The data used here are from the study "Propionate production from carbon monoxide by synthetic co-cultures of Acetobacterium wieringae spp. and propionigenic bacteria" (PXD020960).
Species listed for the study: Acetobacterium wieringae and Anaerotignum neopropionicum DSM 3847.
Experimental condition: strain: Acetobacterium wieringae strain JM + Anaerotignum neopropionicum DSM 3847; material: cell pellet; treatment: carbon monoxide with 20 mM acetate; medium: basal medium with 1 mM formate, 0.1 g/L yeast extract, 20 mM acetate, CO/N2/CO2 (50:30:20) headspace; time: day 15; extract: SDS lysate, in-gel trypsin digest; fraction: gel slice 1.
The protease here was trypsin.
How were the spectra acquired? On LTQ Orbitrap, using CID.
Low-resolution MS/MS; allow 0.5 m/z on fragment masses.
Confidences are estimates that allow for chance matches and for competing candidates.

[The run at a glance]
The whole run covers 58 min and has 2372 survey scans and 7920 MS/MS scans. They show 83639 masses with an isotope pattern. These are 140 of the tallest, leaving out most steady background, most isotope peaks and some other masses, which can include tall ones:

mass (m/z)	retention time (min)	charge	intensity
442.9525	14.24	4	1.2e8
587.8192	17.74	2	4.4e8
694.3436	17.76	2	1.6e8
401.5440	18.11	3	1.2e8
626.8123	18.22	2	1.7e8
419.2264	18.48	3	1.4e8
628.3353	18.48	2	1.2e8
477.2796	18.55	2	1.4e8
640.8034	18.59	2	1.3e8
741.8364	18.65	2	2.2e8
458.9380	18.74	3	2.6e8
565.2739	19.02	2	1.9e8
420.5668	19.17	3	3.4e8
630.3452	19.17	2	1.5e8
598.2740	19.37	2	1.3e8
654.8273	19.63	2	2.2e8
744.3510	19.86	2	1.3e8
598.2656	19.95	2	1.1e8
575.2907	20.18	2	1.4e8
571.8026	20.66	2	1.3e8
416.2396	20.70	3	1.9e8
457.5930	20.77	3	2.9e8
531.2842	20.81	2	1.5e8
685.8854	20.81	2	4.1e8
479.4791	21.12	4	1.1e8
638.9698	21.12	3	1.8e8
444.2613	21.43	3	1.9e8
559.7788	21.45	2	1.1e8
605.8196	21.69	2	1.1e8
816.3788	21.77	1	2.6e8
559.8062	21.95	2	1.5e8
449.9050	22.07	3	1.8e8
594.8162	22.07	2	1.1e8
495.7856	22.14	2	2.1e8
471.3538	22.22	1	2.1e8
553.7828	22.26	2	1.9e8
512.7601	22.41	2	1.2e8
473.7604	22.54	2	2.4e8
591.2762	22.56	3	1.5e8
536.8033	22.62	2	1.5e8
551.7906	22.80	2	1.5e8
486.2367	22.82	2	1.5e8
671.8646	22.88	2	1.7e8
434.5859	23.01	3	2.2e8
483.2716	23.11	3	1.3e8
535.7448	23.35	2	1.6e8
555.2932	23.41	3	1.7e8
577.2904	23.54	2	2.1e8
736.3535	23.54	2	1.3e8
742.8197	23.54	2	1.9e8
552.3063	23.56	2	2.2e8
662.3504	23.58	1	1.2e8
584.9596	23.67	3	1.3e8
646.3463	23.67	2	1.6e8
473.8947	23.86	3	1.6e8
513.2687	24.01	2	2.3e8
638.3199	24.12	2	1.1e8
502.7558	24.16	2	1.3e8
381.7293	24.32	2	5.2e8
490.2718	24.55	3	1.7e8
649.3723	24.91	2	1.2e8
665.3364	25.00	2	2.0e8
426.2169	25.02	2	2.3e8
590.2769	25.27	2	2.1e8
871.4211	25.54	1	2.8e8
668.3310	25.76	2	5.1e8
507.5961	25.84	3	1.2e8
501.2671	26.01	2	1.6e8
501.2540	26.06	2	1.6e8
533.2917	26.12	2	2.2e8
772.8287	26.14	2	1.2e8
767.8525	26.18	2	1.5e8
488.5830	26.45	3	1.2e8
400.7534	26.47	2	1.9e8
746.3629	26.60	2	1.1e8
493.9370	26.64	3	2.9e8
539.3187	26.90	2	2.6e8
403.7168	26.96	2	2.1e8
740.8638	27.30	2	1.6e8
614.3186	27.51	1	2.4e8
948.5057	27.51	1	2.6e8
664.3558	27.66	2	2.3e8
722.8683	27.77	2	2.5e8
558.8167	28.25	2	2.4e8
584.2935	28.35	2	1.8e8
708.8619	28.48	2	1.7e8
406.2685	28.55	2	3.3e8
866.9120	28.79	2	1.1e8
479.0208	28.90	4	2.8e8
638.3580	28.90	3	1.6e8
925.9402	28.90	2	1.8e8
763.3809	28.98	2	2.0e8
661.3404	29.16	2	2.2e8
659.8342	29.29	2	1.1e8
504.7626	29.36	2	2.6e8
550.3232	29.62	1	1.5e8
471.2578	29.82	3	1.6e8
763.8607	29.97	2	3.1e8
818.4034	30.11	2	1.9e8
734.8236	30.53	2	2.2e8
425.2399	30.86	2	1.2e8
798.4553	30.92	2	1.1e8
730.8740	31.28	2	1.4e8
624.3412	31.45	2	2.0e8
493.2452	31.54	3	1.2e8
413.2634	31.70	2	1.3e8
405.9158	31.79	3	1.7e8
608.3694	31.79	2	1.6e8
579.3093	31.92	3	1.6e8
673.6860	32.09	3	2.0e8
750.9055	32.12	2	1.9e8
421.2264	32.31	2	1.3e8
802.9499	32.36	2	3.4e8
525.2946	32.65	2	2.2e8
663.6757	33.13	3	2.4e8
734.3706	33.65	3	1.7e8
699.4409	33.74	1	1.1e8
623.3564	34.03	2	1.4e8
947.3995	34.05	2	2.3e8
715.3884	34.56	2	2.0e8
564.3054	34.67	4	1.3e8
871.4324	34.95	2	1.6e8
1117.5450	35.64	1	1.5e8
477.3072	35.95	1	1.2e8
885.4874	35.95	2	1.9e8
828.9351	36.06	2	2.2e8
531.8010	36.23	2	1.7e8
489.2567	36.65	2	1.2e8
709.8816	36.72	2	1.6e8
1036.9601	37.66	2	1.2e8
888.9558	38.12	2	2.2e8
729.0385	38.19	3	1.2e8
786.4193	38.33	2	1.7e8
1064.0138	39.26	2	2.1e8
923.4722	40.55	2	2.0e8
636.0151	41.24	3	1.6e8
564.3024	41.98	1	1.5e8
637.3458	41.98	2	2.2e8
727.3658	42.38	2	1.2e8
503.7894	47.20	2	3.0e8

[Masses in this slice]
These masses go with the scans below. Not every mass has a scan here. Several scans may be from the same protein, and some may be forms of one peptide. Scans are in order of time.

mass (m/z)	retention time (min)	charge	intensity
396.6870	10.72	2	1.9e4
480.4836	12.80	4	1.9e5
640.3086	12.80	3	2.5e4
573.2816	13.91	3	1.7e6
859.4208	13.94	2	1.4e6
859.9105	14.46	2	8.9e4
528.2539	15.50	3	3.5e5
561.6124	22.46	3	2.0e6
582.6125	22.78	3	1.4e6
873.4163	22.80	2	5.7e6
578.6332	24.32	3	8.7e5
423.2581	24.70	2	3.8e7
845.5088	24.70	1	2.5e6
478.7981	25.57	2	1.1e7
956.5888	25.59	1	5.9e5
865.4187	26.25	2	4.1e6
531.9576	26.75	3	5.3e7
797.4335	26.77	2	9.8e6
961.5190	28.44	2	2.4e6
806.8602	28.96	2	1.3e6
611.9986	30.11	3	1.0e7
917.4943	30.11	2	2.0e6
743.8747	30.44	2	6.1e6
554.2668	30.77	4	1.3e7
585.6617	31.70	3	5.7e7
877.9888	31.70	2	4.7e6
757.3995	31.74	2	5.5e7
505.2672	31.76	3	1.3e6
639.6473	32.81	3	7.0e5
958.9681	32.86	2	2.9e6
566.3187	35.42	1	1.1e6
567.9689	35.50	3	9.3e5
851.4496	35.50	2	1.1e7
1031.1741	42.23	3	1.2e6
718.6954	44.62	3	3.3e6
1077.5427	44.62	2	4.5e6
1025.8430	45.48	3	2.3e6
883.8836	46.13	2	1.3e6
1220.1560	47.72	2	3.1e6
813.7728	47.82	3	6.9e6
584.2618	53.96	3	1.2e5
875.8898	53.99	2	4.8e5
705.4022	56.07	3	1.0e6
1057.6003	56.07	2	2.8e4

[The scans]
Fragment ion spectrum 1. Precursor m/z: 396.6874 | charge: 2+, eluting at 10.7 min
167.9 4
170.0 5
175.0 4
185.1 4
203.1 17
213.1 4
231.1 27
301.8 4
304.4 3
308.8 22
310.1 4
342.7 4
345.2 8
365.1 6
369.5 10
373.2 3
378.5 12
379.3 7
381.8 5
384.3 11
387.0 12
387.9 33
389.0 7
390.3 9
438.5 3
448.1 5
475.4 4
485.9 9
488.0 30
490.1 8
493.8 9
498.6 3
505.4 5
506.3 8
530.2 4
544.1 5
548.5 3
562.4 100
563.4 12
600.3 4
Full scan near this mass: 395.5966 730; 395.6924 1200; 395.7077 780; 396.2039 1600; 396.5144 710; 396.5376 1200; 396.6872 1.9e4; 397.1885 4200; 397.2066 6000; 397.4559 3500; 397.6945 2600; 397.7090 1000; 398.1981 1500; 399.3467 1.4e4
Assigned peaks: y5 at 562.4 | precursor-H2O 2+ at 387.9 | b2 at 231.1 | a2 at 203.1 | y5 13C at 563.4 | y3 at 345.2 | b4 at 448.1 | b2-H2O at 213.1 | b6-H2O at 600.3
Best match: TEGC(cam)GIR
Assignment confidence: about even, 40%
Other candidates: other, about even, 60%

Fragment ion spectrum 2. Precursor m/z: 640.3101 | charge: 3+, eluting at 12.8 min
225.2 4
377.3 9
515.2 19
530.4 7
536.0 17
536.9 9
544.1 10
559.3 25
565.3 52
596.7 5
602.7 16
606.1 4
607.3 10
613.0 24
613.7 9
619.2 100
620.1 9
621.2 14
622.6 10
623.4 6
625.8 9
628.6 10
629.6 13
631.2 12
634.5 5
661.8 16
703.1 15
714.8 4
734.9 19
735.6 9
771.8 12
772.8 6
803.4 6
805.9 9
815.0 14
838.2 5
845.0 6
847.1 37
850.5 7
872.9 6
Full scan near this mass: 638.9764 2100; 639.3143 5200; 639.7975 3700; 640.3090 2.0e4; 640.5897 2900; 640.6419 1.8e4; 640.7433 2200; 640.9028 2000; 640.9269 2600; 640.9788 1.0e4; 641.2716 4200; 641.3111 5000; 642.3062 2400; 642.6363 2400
Assigned peaks: y15 3+ at 565.3 | y15 2+ at 847.1 | b14 3+ at 515.2 | y13 2+ at 734.9 | y16 3+ at 602.7 | y12 2+ at 661.8 | y5 at 621.2 | b14 2+ at 771.8 | y11 2+ at 625.8 | y3 at 377.3 | y7 at 850.5 | y14 2+ at 803.4 | b16 2+ at 872.9 | precursor-H2O 3+ at 634.5 | b13 2+ at 714.8
Best match: LLSHM(ox)AGQNTTKEDMAR
Assignment confidence: almost certain, 99%

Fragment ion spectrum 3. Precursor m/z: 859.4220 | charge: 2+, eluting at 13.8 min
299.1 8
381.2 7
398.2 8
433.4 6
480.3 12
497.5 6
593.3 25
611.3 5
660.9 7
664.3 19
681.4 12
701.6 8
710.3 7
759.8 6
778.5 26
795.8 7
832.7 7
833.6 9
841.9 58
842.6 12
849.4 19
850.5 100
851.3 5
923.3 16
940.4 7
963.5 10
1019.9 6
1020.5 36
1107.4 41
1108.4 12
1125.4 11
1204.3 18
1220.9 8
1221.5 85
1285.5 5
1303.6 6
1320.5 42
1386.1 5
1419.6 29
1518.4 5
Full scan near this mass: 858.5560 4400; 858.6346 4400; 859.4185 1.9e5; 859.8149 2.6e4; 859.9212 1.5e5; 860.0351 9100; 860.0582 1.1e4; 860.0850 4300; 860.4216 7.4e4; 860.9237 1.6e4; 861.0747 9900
Assigned peaks: precursor-H2O 2+ at 850.5 | y12 at 1221.5 | y13 at 1320.5 | y11 at 1107.4 | y10 at 1020.5 | y14 at 1419.6 | y7 at 778.5 | y5 or b6-H2O at 593.3 | y6 at 664.3 | y8 at 849.4 | b10-NH3 at 923.3 | b5-NH3 at 480.3 | b7-NH3 at 681.4 | y11 13C at 1108.4 | b12 at 1125.4 | y9 at 963.5 | b3 at 299.1 | b4 at 398.2 | b4-NH3 at 381.2 | y14 2+ at 710.3 | y13 2+ at 660.9 | b10 at 940.4 | y13-NH3 at 1303.6 | y15 2+ at 759.8 | b5 at 497.5 | y4 at 433.4 | b13 at 1285.5
Best match: QAVVVNSGNANAC(cam)TGQK
Assignment confidence: almost certain, 99%

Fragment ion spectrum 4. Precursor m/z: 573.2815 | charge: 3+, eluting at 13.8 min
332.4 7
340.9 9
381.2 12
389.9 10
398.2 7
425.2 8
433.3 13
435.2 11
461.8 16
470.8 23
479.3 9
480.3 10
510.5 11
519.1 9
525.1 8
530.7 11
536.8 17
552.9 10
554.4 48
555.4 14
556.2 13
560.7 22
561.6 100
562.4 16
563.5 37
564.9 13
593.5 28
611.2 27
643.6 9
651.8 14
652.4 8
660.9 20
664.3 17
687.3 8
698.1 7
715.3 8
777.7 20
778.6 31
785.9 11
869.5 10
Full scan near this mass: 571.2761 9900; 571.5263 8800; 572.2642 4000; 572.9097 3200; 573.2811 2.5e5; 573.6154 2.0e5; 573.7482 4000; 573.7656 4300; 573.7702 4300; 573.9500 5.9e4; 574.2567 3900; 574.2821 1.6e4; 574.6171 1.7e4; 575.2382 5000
Same neutral mass as scan 3, at another charge and at about the same time. Shared peaks include that scan's b4, y4, y6, y7 and y13 2+.
Assigned peaks: y11 2+ at 554.4 | b12 2+ at 563.5 | y7 at 778.6 | y5 or b6-H2O at 593.5 | b6 or y12 2+ at 611.2 | b10 2+ at 470.8 | y13 2+ at 660.9 | y6 at 664.3 | y4 at 433.3 | b4-NH3 at 381.2 | b9 2+ at 435.2 | b5-NH3 at 480.3 | b9 at 869.5 | y7 2+ at 389.9 | b13 2+ at 643.6 | b5-H2O at 479.3 | y8 2+ at 425.2 | b4 at 398.2
Best match: QAVVVNSGNANAC(cam)TGQK
Assignment confidence: almost certain, 99%

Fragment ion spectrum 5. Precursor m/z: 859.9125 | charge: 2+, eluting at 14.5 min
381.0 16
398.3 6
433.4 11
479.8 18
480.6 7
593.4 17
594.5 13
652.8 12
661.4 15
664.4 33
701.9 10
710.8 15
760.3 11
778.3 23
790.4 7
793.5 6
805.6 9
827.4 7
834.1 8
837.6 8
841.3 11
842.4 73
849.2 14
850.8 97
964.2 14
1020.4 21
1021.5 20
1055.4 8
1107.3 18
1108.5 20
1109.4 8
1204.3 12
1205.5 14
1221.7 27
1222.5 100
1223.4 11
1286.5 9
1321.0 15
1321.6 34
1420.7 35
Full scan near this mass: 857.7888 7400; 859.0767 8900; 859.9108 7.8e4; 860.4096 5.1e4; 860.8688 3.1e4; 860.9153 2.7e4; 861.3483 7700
Relative to scan 3, the neutral mass is about 0.98 Da heavier. Recurring here: that scan's b4, y4, y6, y7, y13 2+ and y14 2+.
Assigned peaks: y12 at 1222.5 | precursor-H2O 2+ at 850.8 | y14 at 1420.7 | y13 at 1321.6 | y6 at 664.4 | y7 at 778.3 | y11 at 1108.5 | b6-H2O or y5 at 593.4 | y14 2+ at 710.8 | y13 2+ at 661.4 | y12-NH3 at 1205.5 | y4 at 433.4 | y7-H2O or y15 2+ at 760.3 | y12 13C at 1223.4 | y14-H2O 2+ at 701.9 | b13 at 1286.5 | b11 at 1055.4 | b4 at 398.3
Best match: QAVVVNSGN(deam)ANAC(cam)TGQK
Assignment confidence: more likely than not, 70%
Other candidates: QAVVVN(deam)SGNANAC(cam)TGQK, less likely, 25%
The peaks do not settle the modification site.

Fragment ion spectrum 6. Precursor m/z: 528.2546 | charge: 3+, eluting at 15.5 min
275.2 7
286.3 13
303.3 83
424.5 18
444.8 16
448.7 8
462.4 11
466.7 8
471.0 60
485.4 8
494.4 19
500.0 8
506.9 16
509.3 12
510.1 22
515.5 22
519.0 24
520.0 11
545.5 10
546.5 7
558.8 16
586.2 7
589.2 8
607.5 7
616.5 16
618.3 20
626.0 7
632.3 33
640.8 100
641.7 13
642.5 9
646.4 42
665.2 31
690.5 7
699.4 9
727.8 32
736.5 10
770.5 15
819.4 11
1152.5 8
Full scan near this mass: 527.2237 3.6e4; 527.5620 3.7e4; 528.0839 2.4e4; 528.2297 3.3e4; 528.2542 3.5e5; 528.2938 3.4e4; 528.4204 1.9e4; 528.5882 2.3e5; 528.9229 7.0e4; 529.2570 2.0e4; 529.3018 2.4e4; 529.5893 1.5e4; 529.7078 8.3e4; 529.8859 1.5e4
Assigned peaks: b10 2+ at 640.8 | y2 at 303.3 | y10 2+ at 646.4 | b10-H2O 2+ or b10-NH3 2+ at 632.3 | y11 2+ at 727.8 | b8 2+ at 519.0 | y5 at 618.3 | y7 2+ at 424.5 | y2-NH3 at 286.3 | b6-H2O at 819.4 | b5 at 736.5 | b4-H2O at 589.2 | b2-NH3 at 275.2 | b4 at 607.5
Best match: KYWEETKAEDQR
Assignment confidence: almost certain, 99%

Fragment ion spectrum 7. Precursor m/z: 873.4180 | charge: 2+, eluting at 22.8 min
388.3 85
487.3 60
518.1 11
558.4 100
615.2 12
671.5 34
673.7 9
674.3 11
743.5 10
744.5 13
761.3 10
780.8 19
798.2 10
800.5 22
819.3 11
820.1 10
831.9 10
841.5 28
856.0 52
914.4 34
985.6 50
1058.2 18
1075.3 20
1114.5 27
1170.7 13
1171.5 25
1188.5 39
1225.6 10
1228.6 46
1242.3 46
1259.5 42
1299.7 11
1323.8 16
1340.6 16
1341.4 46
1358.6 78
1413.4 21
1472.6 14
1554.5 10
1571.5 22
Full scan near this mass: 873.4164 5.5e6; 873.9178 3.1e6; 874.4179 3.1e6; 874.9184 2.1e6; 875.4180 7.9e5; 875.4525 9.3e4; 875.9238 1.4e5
Assigned peaks: y5 at 558.4 | y3 at 388.3 | b13 at 1358.6 | y4 at 487.3 | y9 at 985.6 | y11 at 1228.6 | b12 at 1259.5 | b11 at 1188.5 | y6 at 671.5 | y8 at 914.4 | y10 at 1114.5 | b11-NH3 at 1171.5 | b15 at 1571.5 | y7 at 800.5 | b10 at 1075.3 | y14 2+ at 780.8 | b13-H2O at 1340.6 | b14 at 1472.6 | b6-NH3 at 615.2 | b5 at 518.1 | y12 at 1299.7 | b7 at 761.3
Best match: NAM(ox)NANEANELAVNVR
Assignment confidence: almost certain, 99%

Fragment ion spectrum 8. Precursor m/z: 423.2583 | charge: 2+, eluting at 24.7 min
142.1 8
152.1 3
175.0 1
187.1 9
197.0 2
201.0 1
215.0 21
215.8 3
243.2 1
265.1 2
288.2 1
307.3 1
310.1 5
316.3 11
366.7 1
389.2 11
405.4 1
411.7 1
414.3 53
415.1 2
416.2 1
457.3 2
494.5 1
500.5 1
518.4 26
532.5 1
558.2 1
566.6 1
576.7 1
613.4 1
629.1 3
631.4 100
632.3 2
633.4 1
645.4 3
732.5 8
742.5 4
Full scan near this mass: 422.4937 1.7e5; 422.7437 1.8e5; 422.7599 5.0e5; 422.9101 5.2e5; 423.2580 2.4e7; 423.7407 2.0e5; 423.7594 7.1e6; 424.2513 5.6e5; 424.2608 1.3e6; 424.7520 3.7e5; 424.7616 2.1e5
Assigned peaks: y5 at 631.4 | precursor-H2O 2+ at 414.3 | y4 at 518.4 | b2 at 215.0 | y3 at 389.2 | y5 2+ at 316.3 | a2 at 187.1 | y6 at 732.5 | b3-H2O at 310.1 | b4 at 457.3 | y5 13C at 632.3
Best match: LTIETIR
Assignment confidence: almost certain, 98%

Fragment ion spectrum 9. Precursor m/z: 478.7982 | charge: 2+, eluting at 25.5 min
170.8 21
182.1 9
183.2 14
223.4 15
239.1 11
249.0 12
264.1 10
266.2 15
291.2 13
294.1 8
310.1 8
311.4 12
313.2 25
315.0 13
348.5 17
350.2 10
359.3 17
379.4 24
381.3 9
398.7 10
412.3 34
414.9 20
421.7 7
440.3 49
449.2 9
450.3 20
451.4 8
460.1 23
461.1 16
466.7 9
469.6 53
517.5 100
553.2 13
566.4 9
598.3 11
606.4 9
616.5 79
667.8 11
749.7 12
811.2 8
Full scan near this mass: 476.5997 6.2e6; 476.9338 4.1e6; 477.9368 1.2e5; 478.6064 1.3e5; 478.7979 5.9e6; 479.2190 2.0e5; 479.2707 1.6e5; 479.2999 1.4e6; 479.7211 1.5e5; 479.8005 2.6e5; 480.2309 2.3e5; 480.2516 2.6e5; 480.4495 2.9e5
Assigned peaks: y5 at 517.5 | y6 at 616.5 | precursor-H2O 2+ at 469.6 | b5 at 440.3 | a4 at 313.2 | y4 at 460.1 | y3 at 359.3 | b7 at 598.3
Best match: VAGLVGTIAR
Assignment confidence: almost certain, 99%

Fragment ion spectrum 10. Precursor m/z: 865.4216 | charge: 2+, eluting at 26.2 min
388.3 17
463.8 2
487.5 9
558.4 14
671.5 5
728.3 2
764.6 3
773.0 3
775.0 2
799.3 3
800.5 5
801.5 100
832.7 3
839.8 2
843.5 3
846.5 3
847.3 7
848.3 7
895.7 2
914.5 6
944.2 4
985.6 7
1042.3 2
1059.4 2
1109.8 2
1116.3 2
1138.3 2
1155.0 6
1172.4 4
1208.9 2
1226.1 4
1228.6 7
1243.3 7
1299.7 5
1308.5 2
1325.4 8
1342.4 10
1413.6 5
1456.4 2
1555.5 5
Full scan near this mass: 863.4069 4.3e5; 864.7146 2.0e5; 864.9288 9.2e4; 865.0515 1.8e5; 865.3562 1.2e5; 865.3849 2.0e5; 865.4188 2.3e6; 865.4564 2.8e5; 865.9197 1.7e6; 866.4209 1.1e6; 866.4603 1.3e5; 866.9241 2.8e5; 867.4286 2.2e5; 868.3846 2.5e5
Compared with scan 7, the neutral mass is about 15.99 Da lighter. Shared peaks include scan 7's y4, y5, y6, y7, y8, y9, y11 and y12. Moved by the same mass, divided by the ion's charge: scan 7's b10 to 1059.4, b11 to 1172.4, b13 to 1342.4, b14 to 1456.4, y14 2+ to 773.0.
Assigned peaks: y3 at 388.3 | y5 at 558.4 | b13 at 1342.4 | y4 at 487.5 | b13-NH3 at 1325.4 | y11 at 1228.6 | y9 at 985.6 | y8 at 914.5 | y7 at 800.5 | y12 at 1299.7 | y13 at 1413.6 | y6 at 671.5 | b11 at 1172.4 | b8-NH3 at 799.3 | y14 2+ at 773.0 | b7-NH3 at 728.3 | b14 at 1456.4 | b10-NH3 at 1042.3 | b10 at 1059.4
Best match: NAMNANEANELAVNVR
Assignment confidence: almost certain, 99%

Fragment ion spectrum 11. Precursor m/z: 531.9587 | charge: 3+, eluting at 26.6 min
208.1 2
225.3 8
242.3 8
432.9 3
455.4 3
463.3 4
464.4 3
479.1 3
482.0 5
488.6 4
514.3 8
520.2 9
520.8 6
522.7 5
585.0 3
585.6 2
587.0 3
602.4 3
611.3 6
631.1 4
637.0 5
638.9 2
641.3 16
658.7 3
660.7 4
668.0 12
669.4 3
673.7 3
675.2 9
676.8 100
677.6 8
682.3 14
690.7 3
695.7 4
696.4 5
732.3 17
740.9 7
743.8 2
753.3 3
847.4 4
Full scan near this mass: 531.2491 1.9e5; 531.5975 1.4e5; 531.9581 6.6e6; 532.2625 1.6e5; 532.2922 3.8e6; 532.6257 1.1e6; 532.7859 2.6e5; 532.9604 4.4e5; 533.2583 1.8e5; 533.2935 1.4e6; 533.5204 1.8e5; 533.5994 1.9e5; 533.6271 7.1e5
Assigned peaks: y12 2+ at 676.8 | y11 2+ or a6 at 641.3 | y6 at 682.3 | y12-H2O 2+ at 668.0 | b2 at 242.3 | y8 2+ at 463.3 | b6 at 669.4 | y10 2+ at 585.0 | b11 2+ at 638.9
Best match: LQAINEDKNIHSVL
Assignment confidence: almost certain, 99%

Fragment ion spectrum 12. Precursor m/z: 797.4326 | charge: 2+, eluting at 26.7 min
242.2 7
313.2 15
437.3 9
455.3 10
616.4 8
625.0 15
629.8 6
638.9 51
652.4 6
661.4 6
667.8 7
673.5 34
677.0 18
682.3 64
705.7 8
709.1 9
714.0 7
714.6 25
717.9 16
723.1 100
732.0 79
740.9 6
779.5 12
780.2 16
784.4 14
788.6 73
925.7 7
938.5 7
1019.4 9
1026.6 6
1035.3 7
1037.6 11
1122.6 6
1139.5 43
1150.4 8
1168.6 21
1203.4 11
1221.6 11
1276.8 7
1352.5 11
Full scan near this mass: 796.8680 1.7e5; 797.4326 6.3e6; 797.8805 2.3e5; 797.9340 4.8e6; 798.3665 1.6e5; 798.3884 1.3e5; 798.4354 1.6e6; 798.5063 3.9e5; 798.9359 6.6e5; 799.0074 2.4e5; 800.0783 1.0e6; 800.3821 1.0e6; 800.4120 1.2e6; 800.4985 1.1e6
Same neutral mass as scan 11, in a different charge state and at about the same time. Shared peaks include that scan's b2, b11 2+, y6 and y12 2+.
Assigned peaks: b13 2+ or y13-H2O 2+ at 732.0 | precursor-H2O 2+ at 788.6 | y6 at 682.3 | b11 2+ at 638.9 | b10 at 1139.5 | b12-H2O 2+ at 673.5 | y10 at 1168.6 | y12 2+ at 677.0 | b3 at 313.2 | b7 at 784.4 | y12 at 1352.5 | y4 at 455.3 | y4-H2O at 437.3 | y10-H2O at 1150.4 | b2 at 242.2 | b11 at 1276.8 | y12-H2O 2+ at 667.8 | b11-H2O 2+ at 629.8 | y13 2+ at 740.9 | b6-NH3 at 652.4 | b10-NH3 at 1122.6 | b9 at 1026.6
Best match: LQAINEDKNIHSVL
Assignment confidence: almost certain, 99%

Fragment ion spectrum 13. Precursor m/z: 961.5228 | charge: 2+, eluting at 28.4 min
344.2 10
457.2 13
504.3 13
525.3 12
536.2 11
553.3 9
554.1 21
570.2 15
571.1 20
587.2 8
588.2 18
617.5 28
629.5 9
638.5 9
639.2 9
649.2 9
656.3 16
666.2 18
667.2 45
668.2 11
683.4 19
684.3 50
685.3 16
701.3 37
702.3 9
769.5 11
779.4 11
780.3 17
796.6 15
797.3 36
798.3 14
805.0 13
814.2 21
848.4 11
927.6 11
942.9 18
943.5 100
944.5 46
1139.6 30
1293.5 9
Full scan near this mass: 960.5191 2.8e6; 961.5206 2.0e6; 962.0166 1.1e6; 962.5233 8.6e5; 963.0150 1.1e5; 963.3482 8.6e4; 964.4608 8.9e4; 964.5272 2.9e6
Assigned peaks: y11 at 1139.6 | y15 2+ at 805.0 | y16 2+ at 848.4 | y9 at 927.6 | b12 at 1293.5 | y6 at 629.5
Best match: LLSPEKDPDALNPTNLGK
Assignment confidence: about even, 45%
Other candidates: VNDVSAPRLRINNYYK, less likely, 10%; other, about even, 45%
Different peptides fit this precursor.

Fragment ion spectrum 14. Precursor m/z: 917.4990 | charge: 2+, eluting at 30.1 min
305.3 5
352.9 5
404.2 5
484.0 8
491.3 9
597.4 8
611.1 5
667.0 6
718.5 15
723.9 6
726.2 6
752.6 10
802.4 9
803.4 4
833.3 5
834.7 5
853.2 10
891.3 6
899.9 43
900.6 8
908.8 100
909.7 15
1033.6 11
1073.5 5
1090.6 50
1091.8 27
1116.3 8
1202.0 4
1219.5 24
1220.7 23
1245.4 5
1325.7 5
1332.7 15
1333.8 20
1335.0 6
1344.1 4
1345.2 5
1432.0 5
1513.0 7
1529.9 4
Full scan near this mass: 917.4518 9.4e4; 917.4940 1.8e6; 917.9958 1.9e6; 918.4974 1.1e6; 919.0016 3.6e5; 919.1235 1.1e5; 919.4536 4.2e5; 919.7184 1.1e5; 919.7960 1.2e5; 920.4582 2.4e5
Assigned peaks: precursor-H2O 2+ at 908.8 | y11 at 1090.6 | y12 at 1219.5 | y12 13C at 1220.7 | y7 at 718.5 | y13 at 1332.7 | y10 at 1033.6 | y17 2+ at 853.2 | y5 at 491.3 | y16 2+ at 802.4 | b6-H2O at 597.4 | y13 2+ at 667.0 | y11-NH3 at 1073.5 | b13-H2O at 1325.7 | y4 at 404.2 | y3 at 305.3 | b15 at 1529.9
Best match: ETTGLIEGSIDKVSVGTK
Assignment confidence: almost certain, 99%

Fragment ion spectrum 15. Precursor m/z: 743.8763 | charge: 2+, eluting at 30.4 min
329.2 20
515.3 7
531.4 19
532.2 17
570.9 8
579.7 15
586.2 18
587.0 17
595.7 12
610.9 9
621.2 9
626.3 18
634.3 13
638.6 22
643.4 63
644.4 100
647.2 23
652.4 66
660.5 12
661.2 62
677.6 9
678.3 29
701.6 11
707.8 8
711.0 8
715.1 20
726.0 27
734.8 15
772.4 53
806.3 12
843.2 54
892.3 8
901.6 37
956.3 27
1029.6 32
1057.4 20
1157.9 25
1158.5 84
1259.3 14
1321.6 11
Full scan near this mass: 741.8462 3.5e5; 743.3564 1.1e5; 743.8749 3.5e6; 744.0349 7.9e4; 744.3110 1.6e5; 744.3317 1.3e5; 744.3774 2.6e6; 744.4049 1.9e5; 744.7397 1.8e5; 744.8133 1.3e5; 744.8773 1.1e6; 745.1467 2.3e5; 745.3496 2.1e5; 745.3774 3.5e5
Assigned peaks: b7 at 901.6 | b9 at 1029.6 | b4 at 531.4 | precursor-H2O 2+ at 734.8 | y11 2+ at 621.2 | y5 at 515.3
Best match: MDRQQQNAGVIAR
Assignment confidence: about even, 55%
Other candidates: other, about even, 45%

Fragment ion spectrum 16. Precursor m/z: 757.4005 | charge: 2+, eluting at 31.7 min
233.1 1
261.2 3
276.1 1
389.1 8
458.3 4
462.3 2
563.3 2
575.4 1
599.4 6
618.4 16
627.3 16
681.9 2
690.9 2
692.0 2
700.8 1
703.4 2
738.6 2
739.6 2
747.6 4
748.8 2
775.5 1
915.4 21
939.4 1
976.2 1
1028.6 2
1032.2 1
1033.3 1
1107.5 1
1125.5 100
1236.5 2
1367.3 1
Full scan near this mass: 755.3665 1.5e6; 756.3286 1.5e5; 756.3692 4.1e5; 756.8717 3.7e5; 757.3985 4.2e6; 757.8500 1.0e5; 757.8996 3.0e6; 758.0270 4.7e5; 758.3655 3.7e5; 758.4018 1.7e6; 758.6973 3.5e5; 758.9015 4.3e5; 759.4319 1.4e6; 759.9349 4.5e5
Assigned peaks: y10 at 1125.5 | y8 at 915.4 | y11-H2O 2+ at 618.4 | y11 2+ at 627.3 | b3 at 389.1 | b5 at 599.4 | b2 at 261.2 | y10 2+ at 563.3 | y9 at 1028.6 | y4 at 462.3
Best match: IFQPLPDQIDAEK
Assignment confidence: almost certain, 99%

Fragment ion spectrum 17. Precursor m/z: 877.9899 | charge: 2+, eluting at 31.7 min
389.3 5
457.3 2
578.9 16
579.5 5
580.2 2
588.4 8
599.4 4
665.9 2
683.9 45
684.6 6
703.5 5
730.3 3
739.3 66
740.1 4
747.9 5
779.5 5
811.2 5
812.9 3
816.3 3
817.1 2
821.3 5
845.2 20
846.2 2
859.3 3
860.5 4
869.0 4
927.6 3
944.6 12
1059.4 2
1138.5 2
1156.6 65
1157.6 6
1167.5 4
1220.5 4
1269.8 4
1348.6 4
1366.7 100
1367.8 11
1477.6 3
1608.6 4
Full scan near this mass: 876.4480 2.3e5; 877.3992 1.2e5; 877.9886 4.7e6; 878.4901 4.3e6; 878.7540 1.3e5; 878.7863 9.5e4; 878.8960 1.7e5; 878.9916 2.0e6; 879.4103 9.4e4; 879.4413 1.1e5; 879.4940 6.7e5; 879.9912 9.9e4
Relative to scan 16, this peptide measures about 241.18 Da heavier. Shared peaks include that scan's b3 and b5. Shifted by that mass, divided by the ion's charge: that scan's y4 to 703.5 (y6 here), y8 to 1156.6 (y10 here), y9 to 1269.8 (y11 here), y10 to 1366.7 (y12 here), y10 2+ to 683.9 (y12 2+ here).
Assigned peaks: y12 at 1366.7 | b13-H2O 2+ or y13-H2O 2+ at 739.3 | y10 at 1156.6 | y12 2+ at 683.9 | y10 2+ at 578.9 | y8 at 944.6 | y12 13C at 1367.8 | y5 at 588.4 | y10 13C at 1157.6 | b7 at 811.2 | b3 at 389.3 | y13 2+ at 747.9 | y6 at 703.5 | precursor-H2O 2+ at 869.0 | y11 at 1269.8 | b10 at 1167.5 | y12-H2O at 1348.6 | b5 at 599.4 | y8-NH3 at 927.6 | y7 at 816.3 | y10-H2O at 1138.5 | y9 at 1059.4
Best match: IFQPLPDQIDAEKIK
Assignment confidence: almost certain, 99%

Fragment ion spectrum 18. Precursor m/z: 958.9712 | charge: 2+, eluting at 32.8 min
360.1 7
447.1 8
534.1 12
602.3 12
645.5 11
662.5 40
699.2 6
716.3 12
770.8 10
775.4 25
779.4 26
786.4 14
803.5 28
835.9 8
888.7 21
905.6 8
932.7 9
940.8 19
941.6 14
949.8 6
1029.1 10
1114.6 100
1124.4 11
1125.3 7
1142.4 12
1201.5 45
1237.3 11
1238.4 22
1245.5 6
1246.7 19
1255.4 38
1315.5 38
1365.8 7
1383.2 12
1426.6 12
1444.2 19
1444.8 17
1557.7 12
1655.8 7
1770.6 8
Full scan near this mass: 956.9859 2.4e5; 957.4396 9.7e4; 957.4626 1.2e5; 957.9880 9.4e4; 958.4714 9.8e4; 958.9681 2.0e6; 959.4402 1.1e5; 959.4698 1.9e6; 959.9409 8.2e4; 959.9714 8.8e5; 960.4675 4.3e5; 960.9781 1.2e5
Assigned peaks: y10 at 1114.6 | y11 at 1201.5 | y6 at 662.5 | b11 at 1255.4 | y12 at 1315.5 | b7 at 803.5 | y14 2+ at 779.4 | y7 at 775.4 | b11-NH3 at 1238.4 | y8 at 888.7 | y13 at 1444.8 | b7-NH3 at 786.4 | b10 at 1142.4 | y5 at 534.1 | y14 at 1557.7 | y13-H2O at 1426.6 | b6 at 716.3 | b5 at 602.3 | b10-H2O at 1124.4 | b16 at 1770.6 | y15 2+ at 835.9 | y4 at 447.1 | b10-H2O 13C at 1125.3 | b12-H2O at 1365.8 | b15 at 1655.8 | b3 at 360.1 | precursor-H2O 2+ at 949.8 | b6-NH3 at 699.2
Best match: DMIIENSPELIQSNADK
Assignment confidence: almost certain, 99%

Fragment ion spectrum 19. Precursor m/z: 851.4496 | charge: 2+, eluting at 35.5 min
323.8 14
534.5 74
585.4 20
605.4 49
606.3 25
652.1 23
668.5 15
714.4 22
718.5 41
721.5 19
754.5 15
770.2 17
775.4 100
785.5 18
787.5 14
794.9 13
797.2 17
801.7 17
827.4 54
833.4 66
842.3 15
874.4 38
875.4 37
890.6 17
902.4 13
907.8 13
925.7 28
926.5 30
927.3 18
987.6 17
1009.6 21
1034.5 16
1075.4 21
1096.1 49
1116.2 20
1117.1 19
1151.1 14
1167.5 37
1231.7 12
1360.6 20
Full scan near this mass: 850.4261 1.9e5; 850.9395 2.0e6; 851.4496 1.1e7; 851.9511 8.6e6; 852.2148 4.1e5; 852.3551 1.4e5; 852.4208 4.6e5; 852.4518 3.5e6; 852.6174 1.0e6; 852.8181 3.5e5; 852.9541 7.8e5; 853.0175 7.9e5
Assigned peaks: y7 at 775.4 | y4 at 534.5 | b7 at 827.4 | y5 at 605.4 | y6 at 718.5 | y8 at 874.4 | b11 at 1167.5 | b8 at 926.5 | y5 13C at 606.3 | b6 at 714.4 | b5 at 585.4 | b8 13C at 927.3 | y14 2+ at 801.7 | y9 at 987.6 | precursor-H2O 2+ at 842.3
Best match: VQEEVEIVGLAEETR selected as M+1
Assignment confidence: highly likely, 90%

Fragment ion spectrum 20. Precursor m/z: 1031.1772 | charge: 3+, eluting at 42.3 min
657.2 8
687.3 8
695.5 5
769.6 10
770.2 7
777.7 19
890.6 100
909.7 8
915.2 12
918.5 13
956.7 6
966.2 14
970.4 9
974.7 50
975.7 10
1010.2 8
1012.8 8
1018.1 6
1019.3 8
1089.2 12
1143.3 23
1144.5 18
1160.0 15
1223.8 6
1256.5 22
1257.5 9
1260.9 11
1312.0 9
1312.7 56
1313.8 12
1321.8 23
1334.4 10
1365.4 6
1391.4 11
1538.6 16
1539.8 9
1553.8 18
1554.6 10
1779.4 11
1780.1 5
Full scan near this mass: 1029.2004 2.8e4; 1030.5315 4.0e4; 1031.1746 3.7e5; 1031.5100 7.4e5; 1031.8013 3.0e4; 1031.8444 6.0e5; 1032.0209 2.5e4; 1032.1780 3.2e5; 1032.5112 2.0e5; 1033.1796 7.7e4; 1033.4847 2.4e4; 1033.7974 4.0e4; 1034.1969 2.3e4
Assigned peaks: y15 2+ at 890.6 | b14 or y24-H2O 2+ at 1312.7 | y17 2+ or b20 2+ at 974.7 | y24 2+ at 1321.8 | y9 at 1143.3 | y10 at 1256.5 | y13 2+ at 777.7 | y13 at 1553.8 | b16 at 1538.6 | y21 2+ at 1160.0 | b20-H2O 2+ or y17-NH3 2+ at 966.2 | b19 2+ at 918.5 | b22 2+ at 1089.2 | y7 at 915.2 | b25 2+ at 1260.9 | b27 2+ at 1391.4 | y13 13C at 1554.6 | b16 2+ at 769.6 | b26 2+ at 1334.4 | y10 13C at 1257.5 | b16 13C at 1539.8 | b10 at 970.4 | y5 at 687.3 | b14 2+ at 657.2 | y18 2+ at 1018.1 | y25 2+ at 1365.4 | y22 2+ at 1223.8
Best match: STSSSPVKPVSSPAPEPSIILDDLDM(ox)DKY
Assignment confidence: almost certain, 99%

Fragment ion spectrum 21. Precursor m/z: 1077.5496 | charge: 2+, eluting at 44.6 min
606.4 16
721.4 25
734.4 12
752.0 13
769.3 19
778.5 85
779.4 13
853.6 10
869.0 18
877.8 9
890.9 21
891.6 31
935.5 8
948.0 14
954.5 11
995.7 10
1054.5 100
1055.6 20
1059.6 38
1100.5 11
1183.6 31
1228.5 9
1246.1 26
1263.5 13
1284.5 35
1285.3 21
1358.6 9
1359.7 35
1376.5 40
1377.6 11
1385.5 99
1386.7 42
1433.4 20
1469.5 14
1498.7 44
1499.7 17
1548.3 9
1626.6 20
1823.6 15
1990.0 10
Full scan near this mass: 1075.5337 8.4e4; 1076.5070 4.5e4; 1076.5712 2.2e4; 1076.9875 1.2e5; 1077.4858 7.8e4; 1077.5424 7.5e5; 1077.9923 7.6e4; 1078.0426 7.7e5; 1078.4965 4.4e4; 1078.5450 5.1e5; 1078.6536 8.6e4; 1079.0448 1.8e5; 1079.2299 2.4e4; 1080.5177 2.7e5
Assigned peaks: y9 at 1054.5 | y12 at 1385.5 | y7 at 778.5 | y13 at 1498.7 | y12 13C at 1386.7 | b12 at 1376.5 | y11 at 1284.5 | y8 at 891.6 | y10 at 1183.6 | y6 at 721.4 | y11 13C at 1285.3 | b13 at 1433.4 | y14 at 1626.6 | y9 13C at 1055.6 | b7 at 769.3 | y15-H2O 2+ at 869.0 | y13 13C at 1499.7 | y5 at 606.4 | b16 at 1823.6 | y7 13C at 779.4 | b11 at 1263.5 | b9-NH3 at 954.5 | b12 13C at 1377.6 | b10 at 1100.5 | b8-NH3 at 853.6 | b18-H2O at 1990.0 | b12-H2O at 1358.6 | y15 2+ at 877.8 | y16 2+ at 935.5
Best match: GNLDQQITTEYLGDFQAIK
Assignment confidence: highly likely, 90%

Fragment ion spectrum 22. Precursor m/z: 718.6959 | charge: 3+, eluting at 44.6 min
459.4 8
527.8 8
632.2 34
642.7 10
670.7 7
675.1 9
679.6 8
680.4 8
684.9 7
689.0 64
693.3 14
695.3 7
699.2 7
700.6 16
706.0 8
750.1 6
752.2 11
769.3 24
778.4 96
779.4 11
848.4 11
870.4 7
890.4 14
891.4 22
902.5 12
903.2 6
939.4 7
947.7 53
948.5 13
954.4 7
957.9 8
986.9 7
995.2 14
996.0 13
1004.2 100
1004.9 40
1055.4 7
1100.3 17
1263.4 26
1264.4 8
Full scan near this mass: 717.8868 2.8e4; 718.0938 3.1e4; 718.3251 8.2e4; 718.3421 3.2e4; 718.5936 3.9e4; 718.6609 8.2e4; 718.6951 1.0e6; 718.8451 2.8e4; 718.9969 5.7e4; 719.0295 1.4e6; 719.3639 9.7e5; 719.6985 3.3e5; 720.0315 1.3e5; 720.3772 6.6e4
The same neutral mass as scan 21, in a different charge state and at about the same time. Shared peaks include that scan's b7, b10, b11, y7 and y8.
Assigned peaks: b18 2+ at 1004.2 | y7 at 778.4 | b12 2+ at 689.0 | b17 2+ at 947.7 | b11 2+ at 632.2 | b11 at 1263.4 | b7 at 769.3 | y8 at 891.4 | b10 at 1100.3 | y12 2+ at 693.3 | y7 13C at 779.4 | b15 2+ at 848.4 | b7-NH3 at 752.2 | y11 2+ at 642.7 | b11 13C at 1264.4 | b12-H2O 2+ at 679.6 | y4 at 459.4 | y9 2+ at 527.8 | b8 at 870.4 | b9-NH3 at 954.4 | y13 2+ at 750.1
Best match: GNLDQQITTEYLGDFQAIK
Assignment confidence: highly likely, 90%

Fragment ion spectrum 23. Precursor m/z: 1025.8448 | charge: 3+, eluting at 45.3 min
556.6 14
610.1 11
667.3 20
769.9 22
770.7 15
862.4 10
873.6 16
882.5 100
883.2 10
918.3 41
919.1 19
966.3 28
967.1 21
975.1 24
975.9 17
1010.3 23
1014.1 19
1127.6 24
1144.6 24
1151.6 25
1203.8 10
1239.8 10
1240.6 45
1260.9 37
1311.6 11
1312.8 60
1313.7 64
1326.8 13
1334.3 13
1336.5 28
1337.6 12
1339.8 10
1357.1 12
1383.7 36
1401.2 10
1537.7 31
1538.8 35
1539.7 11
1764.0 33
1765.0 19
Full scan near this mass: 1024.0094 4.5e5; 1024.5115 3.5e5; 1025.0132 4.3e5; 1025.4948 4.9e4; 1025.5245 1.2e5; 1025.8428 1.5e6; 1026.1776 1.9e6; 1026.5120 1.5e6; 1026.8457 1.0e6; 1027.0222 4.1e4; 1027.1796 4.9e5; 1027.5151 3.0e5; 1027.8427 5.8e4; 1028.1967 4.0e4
Compared with scan 20, the neutral mass is about 16.00 Da lighter. The peaks in common include scan 20's b16, b16 2+ and b25 2+. Shifted by that mass, divided by the ion's charge: that scan's b27 2+ to 1383.7, y9 to 1127.6, y10 to 1240.6, y13 to 1537.7, y15 2+ to 882.5.
Assigned peaks: y15 2+ at 882.5 | y24 2+ at 1313.7 | b14 at 1312.8 | y10 at 1240.6 | y16 2+ or b19 2+ at 918.3 | b25 2+ at 1260.9 | b27 2+ at 1383.7 | b16 at 1538.8 | y15 at 1764.0 | y13 at 1537.7 | b20-H2O 2+ or y17 2+ at 966.3 | y21 2+ at 1151.6 | y9 at 1127.6 | b20 2+ at 975.1 | b12 at 1144.6 | y18 2+ at 1010.3 | b16 2+ at 769.9 | y15 13C at 1765.0 | y15-H2O 2+ at 873.6 | y25 2+ at 1357.1 | b16 13C at 1539.7 | y26 2+ at 1401.2
Best match: STSSSPVKPVSSPAPEPSIILDDLDMDKY
Assignment confidence: highly likely, 90%

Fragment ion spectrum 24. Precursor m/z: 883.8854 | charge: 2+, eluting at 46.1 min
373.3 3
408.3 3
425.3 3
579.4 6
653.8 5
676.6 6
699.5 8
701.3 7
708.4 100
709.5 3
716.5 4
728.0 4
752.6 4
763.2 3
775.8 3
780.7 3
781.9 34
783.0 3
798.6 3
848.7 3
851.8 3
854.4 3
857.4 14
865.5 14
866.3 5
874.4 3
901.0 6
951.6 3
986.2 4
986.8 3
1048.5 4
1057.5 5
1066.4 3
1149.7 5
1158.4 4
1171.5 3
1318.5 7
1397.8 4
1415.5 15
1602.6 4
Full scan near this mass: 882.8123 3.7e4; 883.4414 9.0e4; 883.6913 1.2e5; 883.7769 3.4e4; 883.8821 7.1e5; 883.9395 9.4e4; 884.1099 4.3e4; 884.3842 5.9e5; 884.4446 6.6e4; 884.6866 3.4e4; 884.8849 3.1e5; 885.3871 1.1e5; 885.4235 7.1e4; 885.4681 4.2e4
Assigned peaks: y12 2+ at 708.4 | y13 2+ at 781.9 | y12 at 1415.5 | y7 at 857.4 | y11 at 1318.5 | y5 at 701.3 | y9 at 1057.5 | b14-H2O at 1602.6 | y10 at 1158.4 | b10-H2O at 1048.5 | b10 at 1066.4 | b7-H2O at 763.2 | y3 at 425.3
Best match: GFFPC(cam)TAEGVM(ox)EMFK
Assignment confidence: highly likely, 85%
Other candidates: GFFPC(cam)TAEGVMEM(ox)FK, less likely, 10%
The peaks do not settle the modification site.

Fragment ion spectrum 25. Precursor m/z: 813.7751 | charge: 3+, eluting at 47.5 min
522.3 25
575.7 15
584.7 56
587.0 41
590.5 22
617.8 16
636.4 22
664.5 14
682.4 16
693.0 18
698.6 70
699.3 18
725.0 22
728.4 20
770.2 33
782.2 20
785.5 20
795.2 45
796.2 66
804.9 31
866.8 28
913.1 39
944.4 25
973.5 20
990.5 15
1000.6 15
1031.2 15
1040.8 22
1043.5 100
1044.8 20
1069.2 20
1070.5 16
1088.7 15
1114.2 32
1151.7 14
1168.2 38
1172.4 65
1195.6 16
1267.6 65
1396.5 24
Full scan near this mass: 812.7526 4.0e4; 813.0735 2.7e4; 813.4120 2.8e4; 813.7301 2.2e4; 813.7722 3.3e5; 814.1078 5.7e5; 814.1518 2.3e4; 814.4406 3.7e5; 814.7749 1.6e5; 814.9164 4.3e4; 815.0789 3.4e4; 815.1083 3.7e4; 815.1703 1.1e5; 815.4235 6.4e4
Assigned peaks: y10 at 1043.5 | b14 2+ at 698.6 | b13 at 1267.6 | y11 at 1172.4 | b12 2+ at 584.7 | b12 at 1168.2 | b8 at 770.2 | y22 2+ at 1114.2 | y10 2+ at 522.3 | b14 at 1396.5 | y12 2+ at 636.4 | b11 at 1069.2 | b12-H2O 2+ at 575.7
Best match: IVDGVNATLDAVVEPVQEASATLK
Assignment confidence: highly likely, 90%

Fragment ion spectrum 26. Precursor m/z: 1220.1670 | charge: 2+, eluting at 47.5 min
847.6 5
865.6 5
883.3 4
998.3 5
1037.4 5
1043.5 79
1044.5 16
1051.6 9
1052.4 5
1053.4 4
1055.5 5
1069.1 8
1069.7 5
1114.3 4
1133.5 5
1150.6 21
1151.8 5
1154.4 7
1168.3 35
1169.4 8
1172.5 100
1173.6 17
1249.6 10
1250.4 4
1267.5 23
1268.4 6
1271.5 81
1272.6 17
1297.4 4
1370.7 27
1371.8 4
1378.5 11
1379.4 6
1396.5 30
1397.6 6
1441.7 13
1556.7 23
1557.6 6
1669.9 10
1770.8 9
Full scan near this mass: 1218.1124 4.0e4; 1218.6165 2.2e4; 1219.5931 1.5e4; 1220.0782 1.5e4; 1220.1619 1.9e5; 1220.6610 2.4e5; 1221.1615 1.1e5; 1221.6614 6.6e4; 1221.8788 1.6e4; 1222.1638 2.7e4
Same neutral mass as scan 25, in a different charge state and at about the same time. Shared peaks include scan 25's b12, b13, b14, y10 and y11.
Assigned peaks: y11 at 1172.5 | y12 at 1271.5 | y10 at 1043.5 | b12 at 1168.3 | b14 at 1396.5 | y13 at 1370.7 | y15 at 1556.7 | b13 at 1267.5 | b12-H2O at 1150.6 | y11 13C at 1173.6 | y12 13C at 1272.6 | y10 13C at 1044.5 | y14 at 1441.7 | b14-H2O at 1378.5 | b13-H2O at 1249.6 | y16 at 1669.9 | b11-H2O at 1051.6 | y17 at 1770.8 | b12 13C at 1169.4 | b14 13C at 1397.6 | b13 13C at 1268.4 | b14-H2O 13C at 1379.4 | y15 13C at 1557.6 | b12-H2O 13C at 1151.8 | b10 at 998.3 | y13 13C at 1371.8 | b9 at 883.3
Best match: IVDGVNATLDAVVEPVQEASATLK
Assignment confidence: highly likely, 90%

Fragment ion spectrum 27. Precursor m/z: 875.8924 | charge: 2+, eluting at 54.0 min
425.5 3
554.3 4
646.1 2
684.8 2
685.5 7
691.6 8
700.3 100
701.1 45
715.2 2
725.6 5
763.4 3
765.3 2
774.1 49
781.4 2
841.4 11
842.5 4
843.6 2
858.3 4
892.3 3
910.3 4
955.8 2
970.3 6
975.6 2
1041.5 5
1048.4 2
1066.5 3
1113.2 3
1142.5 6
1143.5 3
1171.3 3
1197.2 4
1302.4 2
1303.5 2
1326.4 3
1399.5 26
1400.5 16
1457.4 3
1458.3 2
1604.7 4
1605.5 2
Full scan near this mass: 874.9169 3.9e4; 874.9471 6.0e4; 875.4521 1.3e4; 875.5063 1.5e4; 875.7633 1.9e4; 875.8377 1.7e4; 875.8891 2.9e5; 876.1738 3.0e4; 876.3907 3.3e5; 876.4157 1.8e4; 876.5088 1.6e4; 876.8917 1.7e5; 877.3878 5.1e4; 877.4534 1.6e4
Relative to scan 24, this peptide measures about 15.99 Da lighter. Shared peaks include scan 24's b10 and y3. Shifted by that mass: that scan's y5 to 685.5, y7 to 841.4, y9 to 1041.5, y10 to 1142.5, y11 to 1302.4.
Assigned peaks: y12 2+ at 700.3 | y13 2+ at 774.1 | y12 at 1399.5 | y12 13C at 1400.5 | y7 at 841.4 | y5 at 685.5 | y10 at 1142.5 | y8 at 970.3 | y9 at 1041.5 | b14 at 1604.7 | y7 13C at 842.5 | b8 at 910.3 | y4 at 554.3 | b13 at 1457.4 | b12 at 1326.4 | b8-H2O at 892.3 | b10 at 1066.5 | b7-H2O at 763.4 | y3 at 425.5 | y10 13C at 1143.5 | y11 at 1302.4 | b14 13C at 1605.5 | b10-H2O at 1048.4 | b7 at 781.4 | y11 13C at 1303.5 | b13 13C at 1458.3
Best match: GFFPC(cam)TAEGVMEMFK
Assignment confidence: almost certain, 99%

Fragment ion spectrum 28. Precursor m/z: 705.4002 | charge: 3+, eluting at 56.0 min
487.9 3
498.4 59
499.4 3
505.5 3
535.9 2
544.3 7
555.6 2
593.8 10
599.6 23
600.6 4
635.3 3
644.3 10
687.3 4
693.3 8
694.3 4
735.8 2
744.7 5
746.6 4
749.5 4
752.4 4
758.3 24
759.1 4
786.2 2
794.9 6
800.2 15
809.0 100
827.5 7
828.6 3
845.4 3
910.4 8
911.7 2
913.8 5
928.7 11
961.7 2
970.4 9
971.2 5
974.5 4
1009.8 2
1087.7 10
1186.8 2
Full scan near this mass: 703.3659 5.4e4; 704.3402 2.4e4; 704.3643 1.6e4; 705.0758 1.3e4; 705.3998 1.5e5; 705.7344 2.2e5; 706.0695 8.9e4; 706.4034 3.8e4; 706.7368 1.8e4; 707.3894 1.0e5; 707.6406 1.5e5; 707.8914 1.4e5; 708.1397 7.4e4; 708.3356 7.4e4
Assigned peaks: b15 2+ at 809.0 | y4 at 498.4 | b14 2+ or y13 2+ at 758.3 | y5 at 599.6 | b15-H2O 2+ at 800.2 | y8 at 928.7 | b12 2+ at 644.3 | b11 2+ at 593.8 | b10 at 1087.7 | b18 2+ at 970.4 | b13-H2O 2+ or b13-NH3 2+ at 693.3 | b10 2+ at 544.3 | y5 13C at 600.6 | b9 at 974.5 | b7 at 746.6 | y4 13C at 499.4 | b9 2+ at 487.9 | b8 at 845.4 | b11 at 1186.8
Best match: KGENIGFVEIVTDLTPIIR
Assignment confidence: almost certain, 99%

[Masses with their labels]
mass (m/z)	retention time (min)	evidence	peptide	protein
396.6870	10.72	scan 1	TEGC(cam)GIR (only a guess)	HAMP domain-containing protein (A0A5D0WLL8), if the peptide is right
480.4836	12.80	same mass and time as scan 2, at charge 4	LLSHM(ox)AGQNTTKEDMAR	thrC
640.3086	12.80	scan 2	LLSHM(ox)AGQNTTKEDMAR	thrC
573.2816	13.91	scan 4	QAVVVNSGNANAC(cam)TGQK	argJ
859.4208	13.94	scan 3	QAVVVNSGNANAC(cam)TGQK	argJ
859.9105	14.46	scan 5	QAVVVNSGN(deam)ANAC(cam)TGQK (site uncertain)	argJ
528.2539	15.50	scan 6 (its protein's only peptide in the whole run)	KYWEETKAEDQR	Uncharacterized protein (A0A5D0WTX3) (rests on one peptide)
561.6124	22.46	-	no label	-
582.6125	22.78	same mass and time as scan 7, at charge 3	NAM(ox)NANEANELAVNVR	HAMP domain-containing protein (A0A5D0WLL8)
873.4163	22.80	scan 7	NAM(ox)NANEANELAVNVR	HAMP domain-containing protein (A0A5D0WLL8)
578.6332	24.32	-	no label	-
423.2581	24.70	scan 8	LTIETIR	HAMP domain-containing protein (A0A5D0WLL8)
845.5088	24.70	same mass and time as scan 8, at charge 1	LTIETIR	HAMP domain-containing protein (A0A5D0WLL8)
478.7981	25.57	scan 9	VAGLVGTIAR	HAMP domain-containing protein (A0A5D0WLL8)
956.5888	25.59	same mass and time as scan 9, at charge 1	VAGLVGTIAR	HAMP domain-containing protein (A0A5D0WLL8)
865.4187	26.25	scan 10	NAMNANEANELAVNVR	HAMP domain-containing protein (A0A5D0WLL8)
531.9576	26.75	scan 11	LQAINEDKNIHSVL	folD
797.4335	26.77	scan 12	LQAINEDKNIHSVL	folD
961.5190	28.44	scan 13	LLSPEKDPDALNPTNLGK (only a guess)	folD, if the peptide is right
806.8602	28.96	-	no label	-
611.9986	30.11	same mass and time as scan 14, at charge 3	ETTGLIEGSIDKVSVGTK	HAMP domain-containing protein (A0A5D0WLL8)
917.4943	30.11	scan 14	ETTGLIEGSIDKVSVGTK	HAMP domain-containing protein (A0A5D0WLL8)
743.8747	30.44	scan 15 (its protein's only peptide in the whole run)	MDRQQQNAGVIAR (uncertain)	PLP-dependent transferase (A0A5D0WWT7), if the peptide is right (rests on one peptide)
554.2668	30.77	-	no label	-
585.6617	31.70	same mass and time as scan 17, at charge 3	IFQPLPDQIDAEKIK	folD
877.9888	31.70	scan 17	IFQPLPDQIDAEKIK	folD
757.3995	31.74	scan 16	IFQPLPDQIDAEK	folD
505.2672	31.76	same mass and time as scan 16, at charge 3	IFQPLPDQIDAEK	folD
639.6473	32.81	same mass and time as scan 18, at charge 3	DMIIENSPELIQSNADK	HAMP domain-containing protein (A0A5D0WLL8)
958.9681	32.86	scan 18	DMIIENSPELIQSNADK	HAMP domain-containing protein (A0A5D0WLL8)
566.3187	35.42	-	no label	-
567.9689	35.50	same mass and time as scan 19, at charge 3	VQEEVEIVGLAEETR selected as M+1	tuf
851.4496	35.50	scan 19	VQEEVEIVGLAEETR selected as M+1	tuf
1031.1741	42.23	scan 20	STSSSPVKPVSSPAPEPSIILDDLDM(ox)DKY	HAMP domain-containing protein (A0A5D0WLL8)
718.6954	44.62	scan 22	GNLDQQITTEYLGDFQAIK	HAMP domain-containing protein (A0A5D0WLL8)
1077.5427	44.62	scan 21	GNLDQQITTEYLGDFQAIK	HAMP domain-containing protein (A0A5D0WLL8)
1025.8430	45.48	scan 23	STSSSPVKPVSSPAPEPSIILDDLDMDKY	HAMP domain-containing protein (A0A5D0WLL8)
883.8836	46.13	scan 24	GFFPC(cam)TAEGVM(ox)EMFK (site uncertain)	folD
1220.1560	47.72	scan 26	IVDGVNATLDAVVEPVQEASATLK	HAMP domain-containing protein (A0A5D0WLL8)
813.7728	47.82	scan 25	IVDGVNATLDAVVEPVQEASATLK	HAMP domain-containing protein (A0A5D0WLL8)
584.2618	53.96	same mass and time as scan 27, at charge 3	GFFPC(cam)TAEGVMEMFK	folD
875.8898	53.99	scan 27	GFFPC(cam)TAEGVMEMFK	folD
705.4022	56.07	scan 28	KGENIGFVEIVTDLTPIIR	HAMP domain-containing protein (A0A5D0WLL8)
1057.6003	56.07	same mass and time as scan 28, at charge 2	KGENIGFVEIVTDLTPIIR	HAMP domain-containing protein (A0A5D0WLL8)

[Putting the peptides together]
- Scans 7, 8, 9, 10, 14, 18, 20, 21, 22, 23, 25, 26 and 28: 9 peptides of HAMP domain-containing protein (FXB42_10060, A0A5D0WLL8, Acetobacterium wieringae). These scans cover residues 72-88, 297-303, 449-467, 560-583, 633-651, 717-732, 814-831, 850-859 and 927-955 of its 955 residues. Scan 1 may belong here too.
- Scans 11, 12, 16, 17, 24 and 27: 4 peptides of Bifunctional protein FolD (folD, A0A1F2PEK7, Acetobacterium wieringae). These scans cover residues 82-110 and 137-151 of its 301 residues. Scan 13 may belong here too.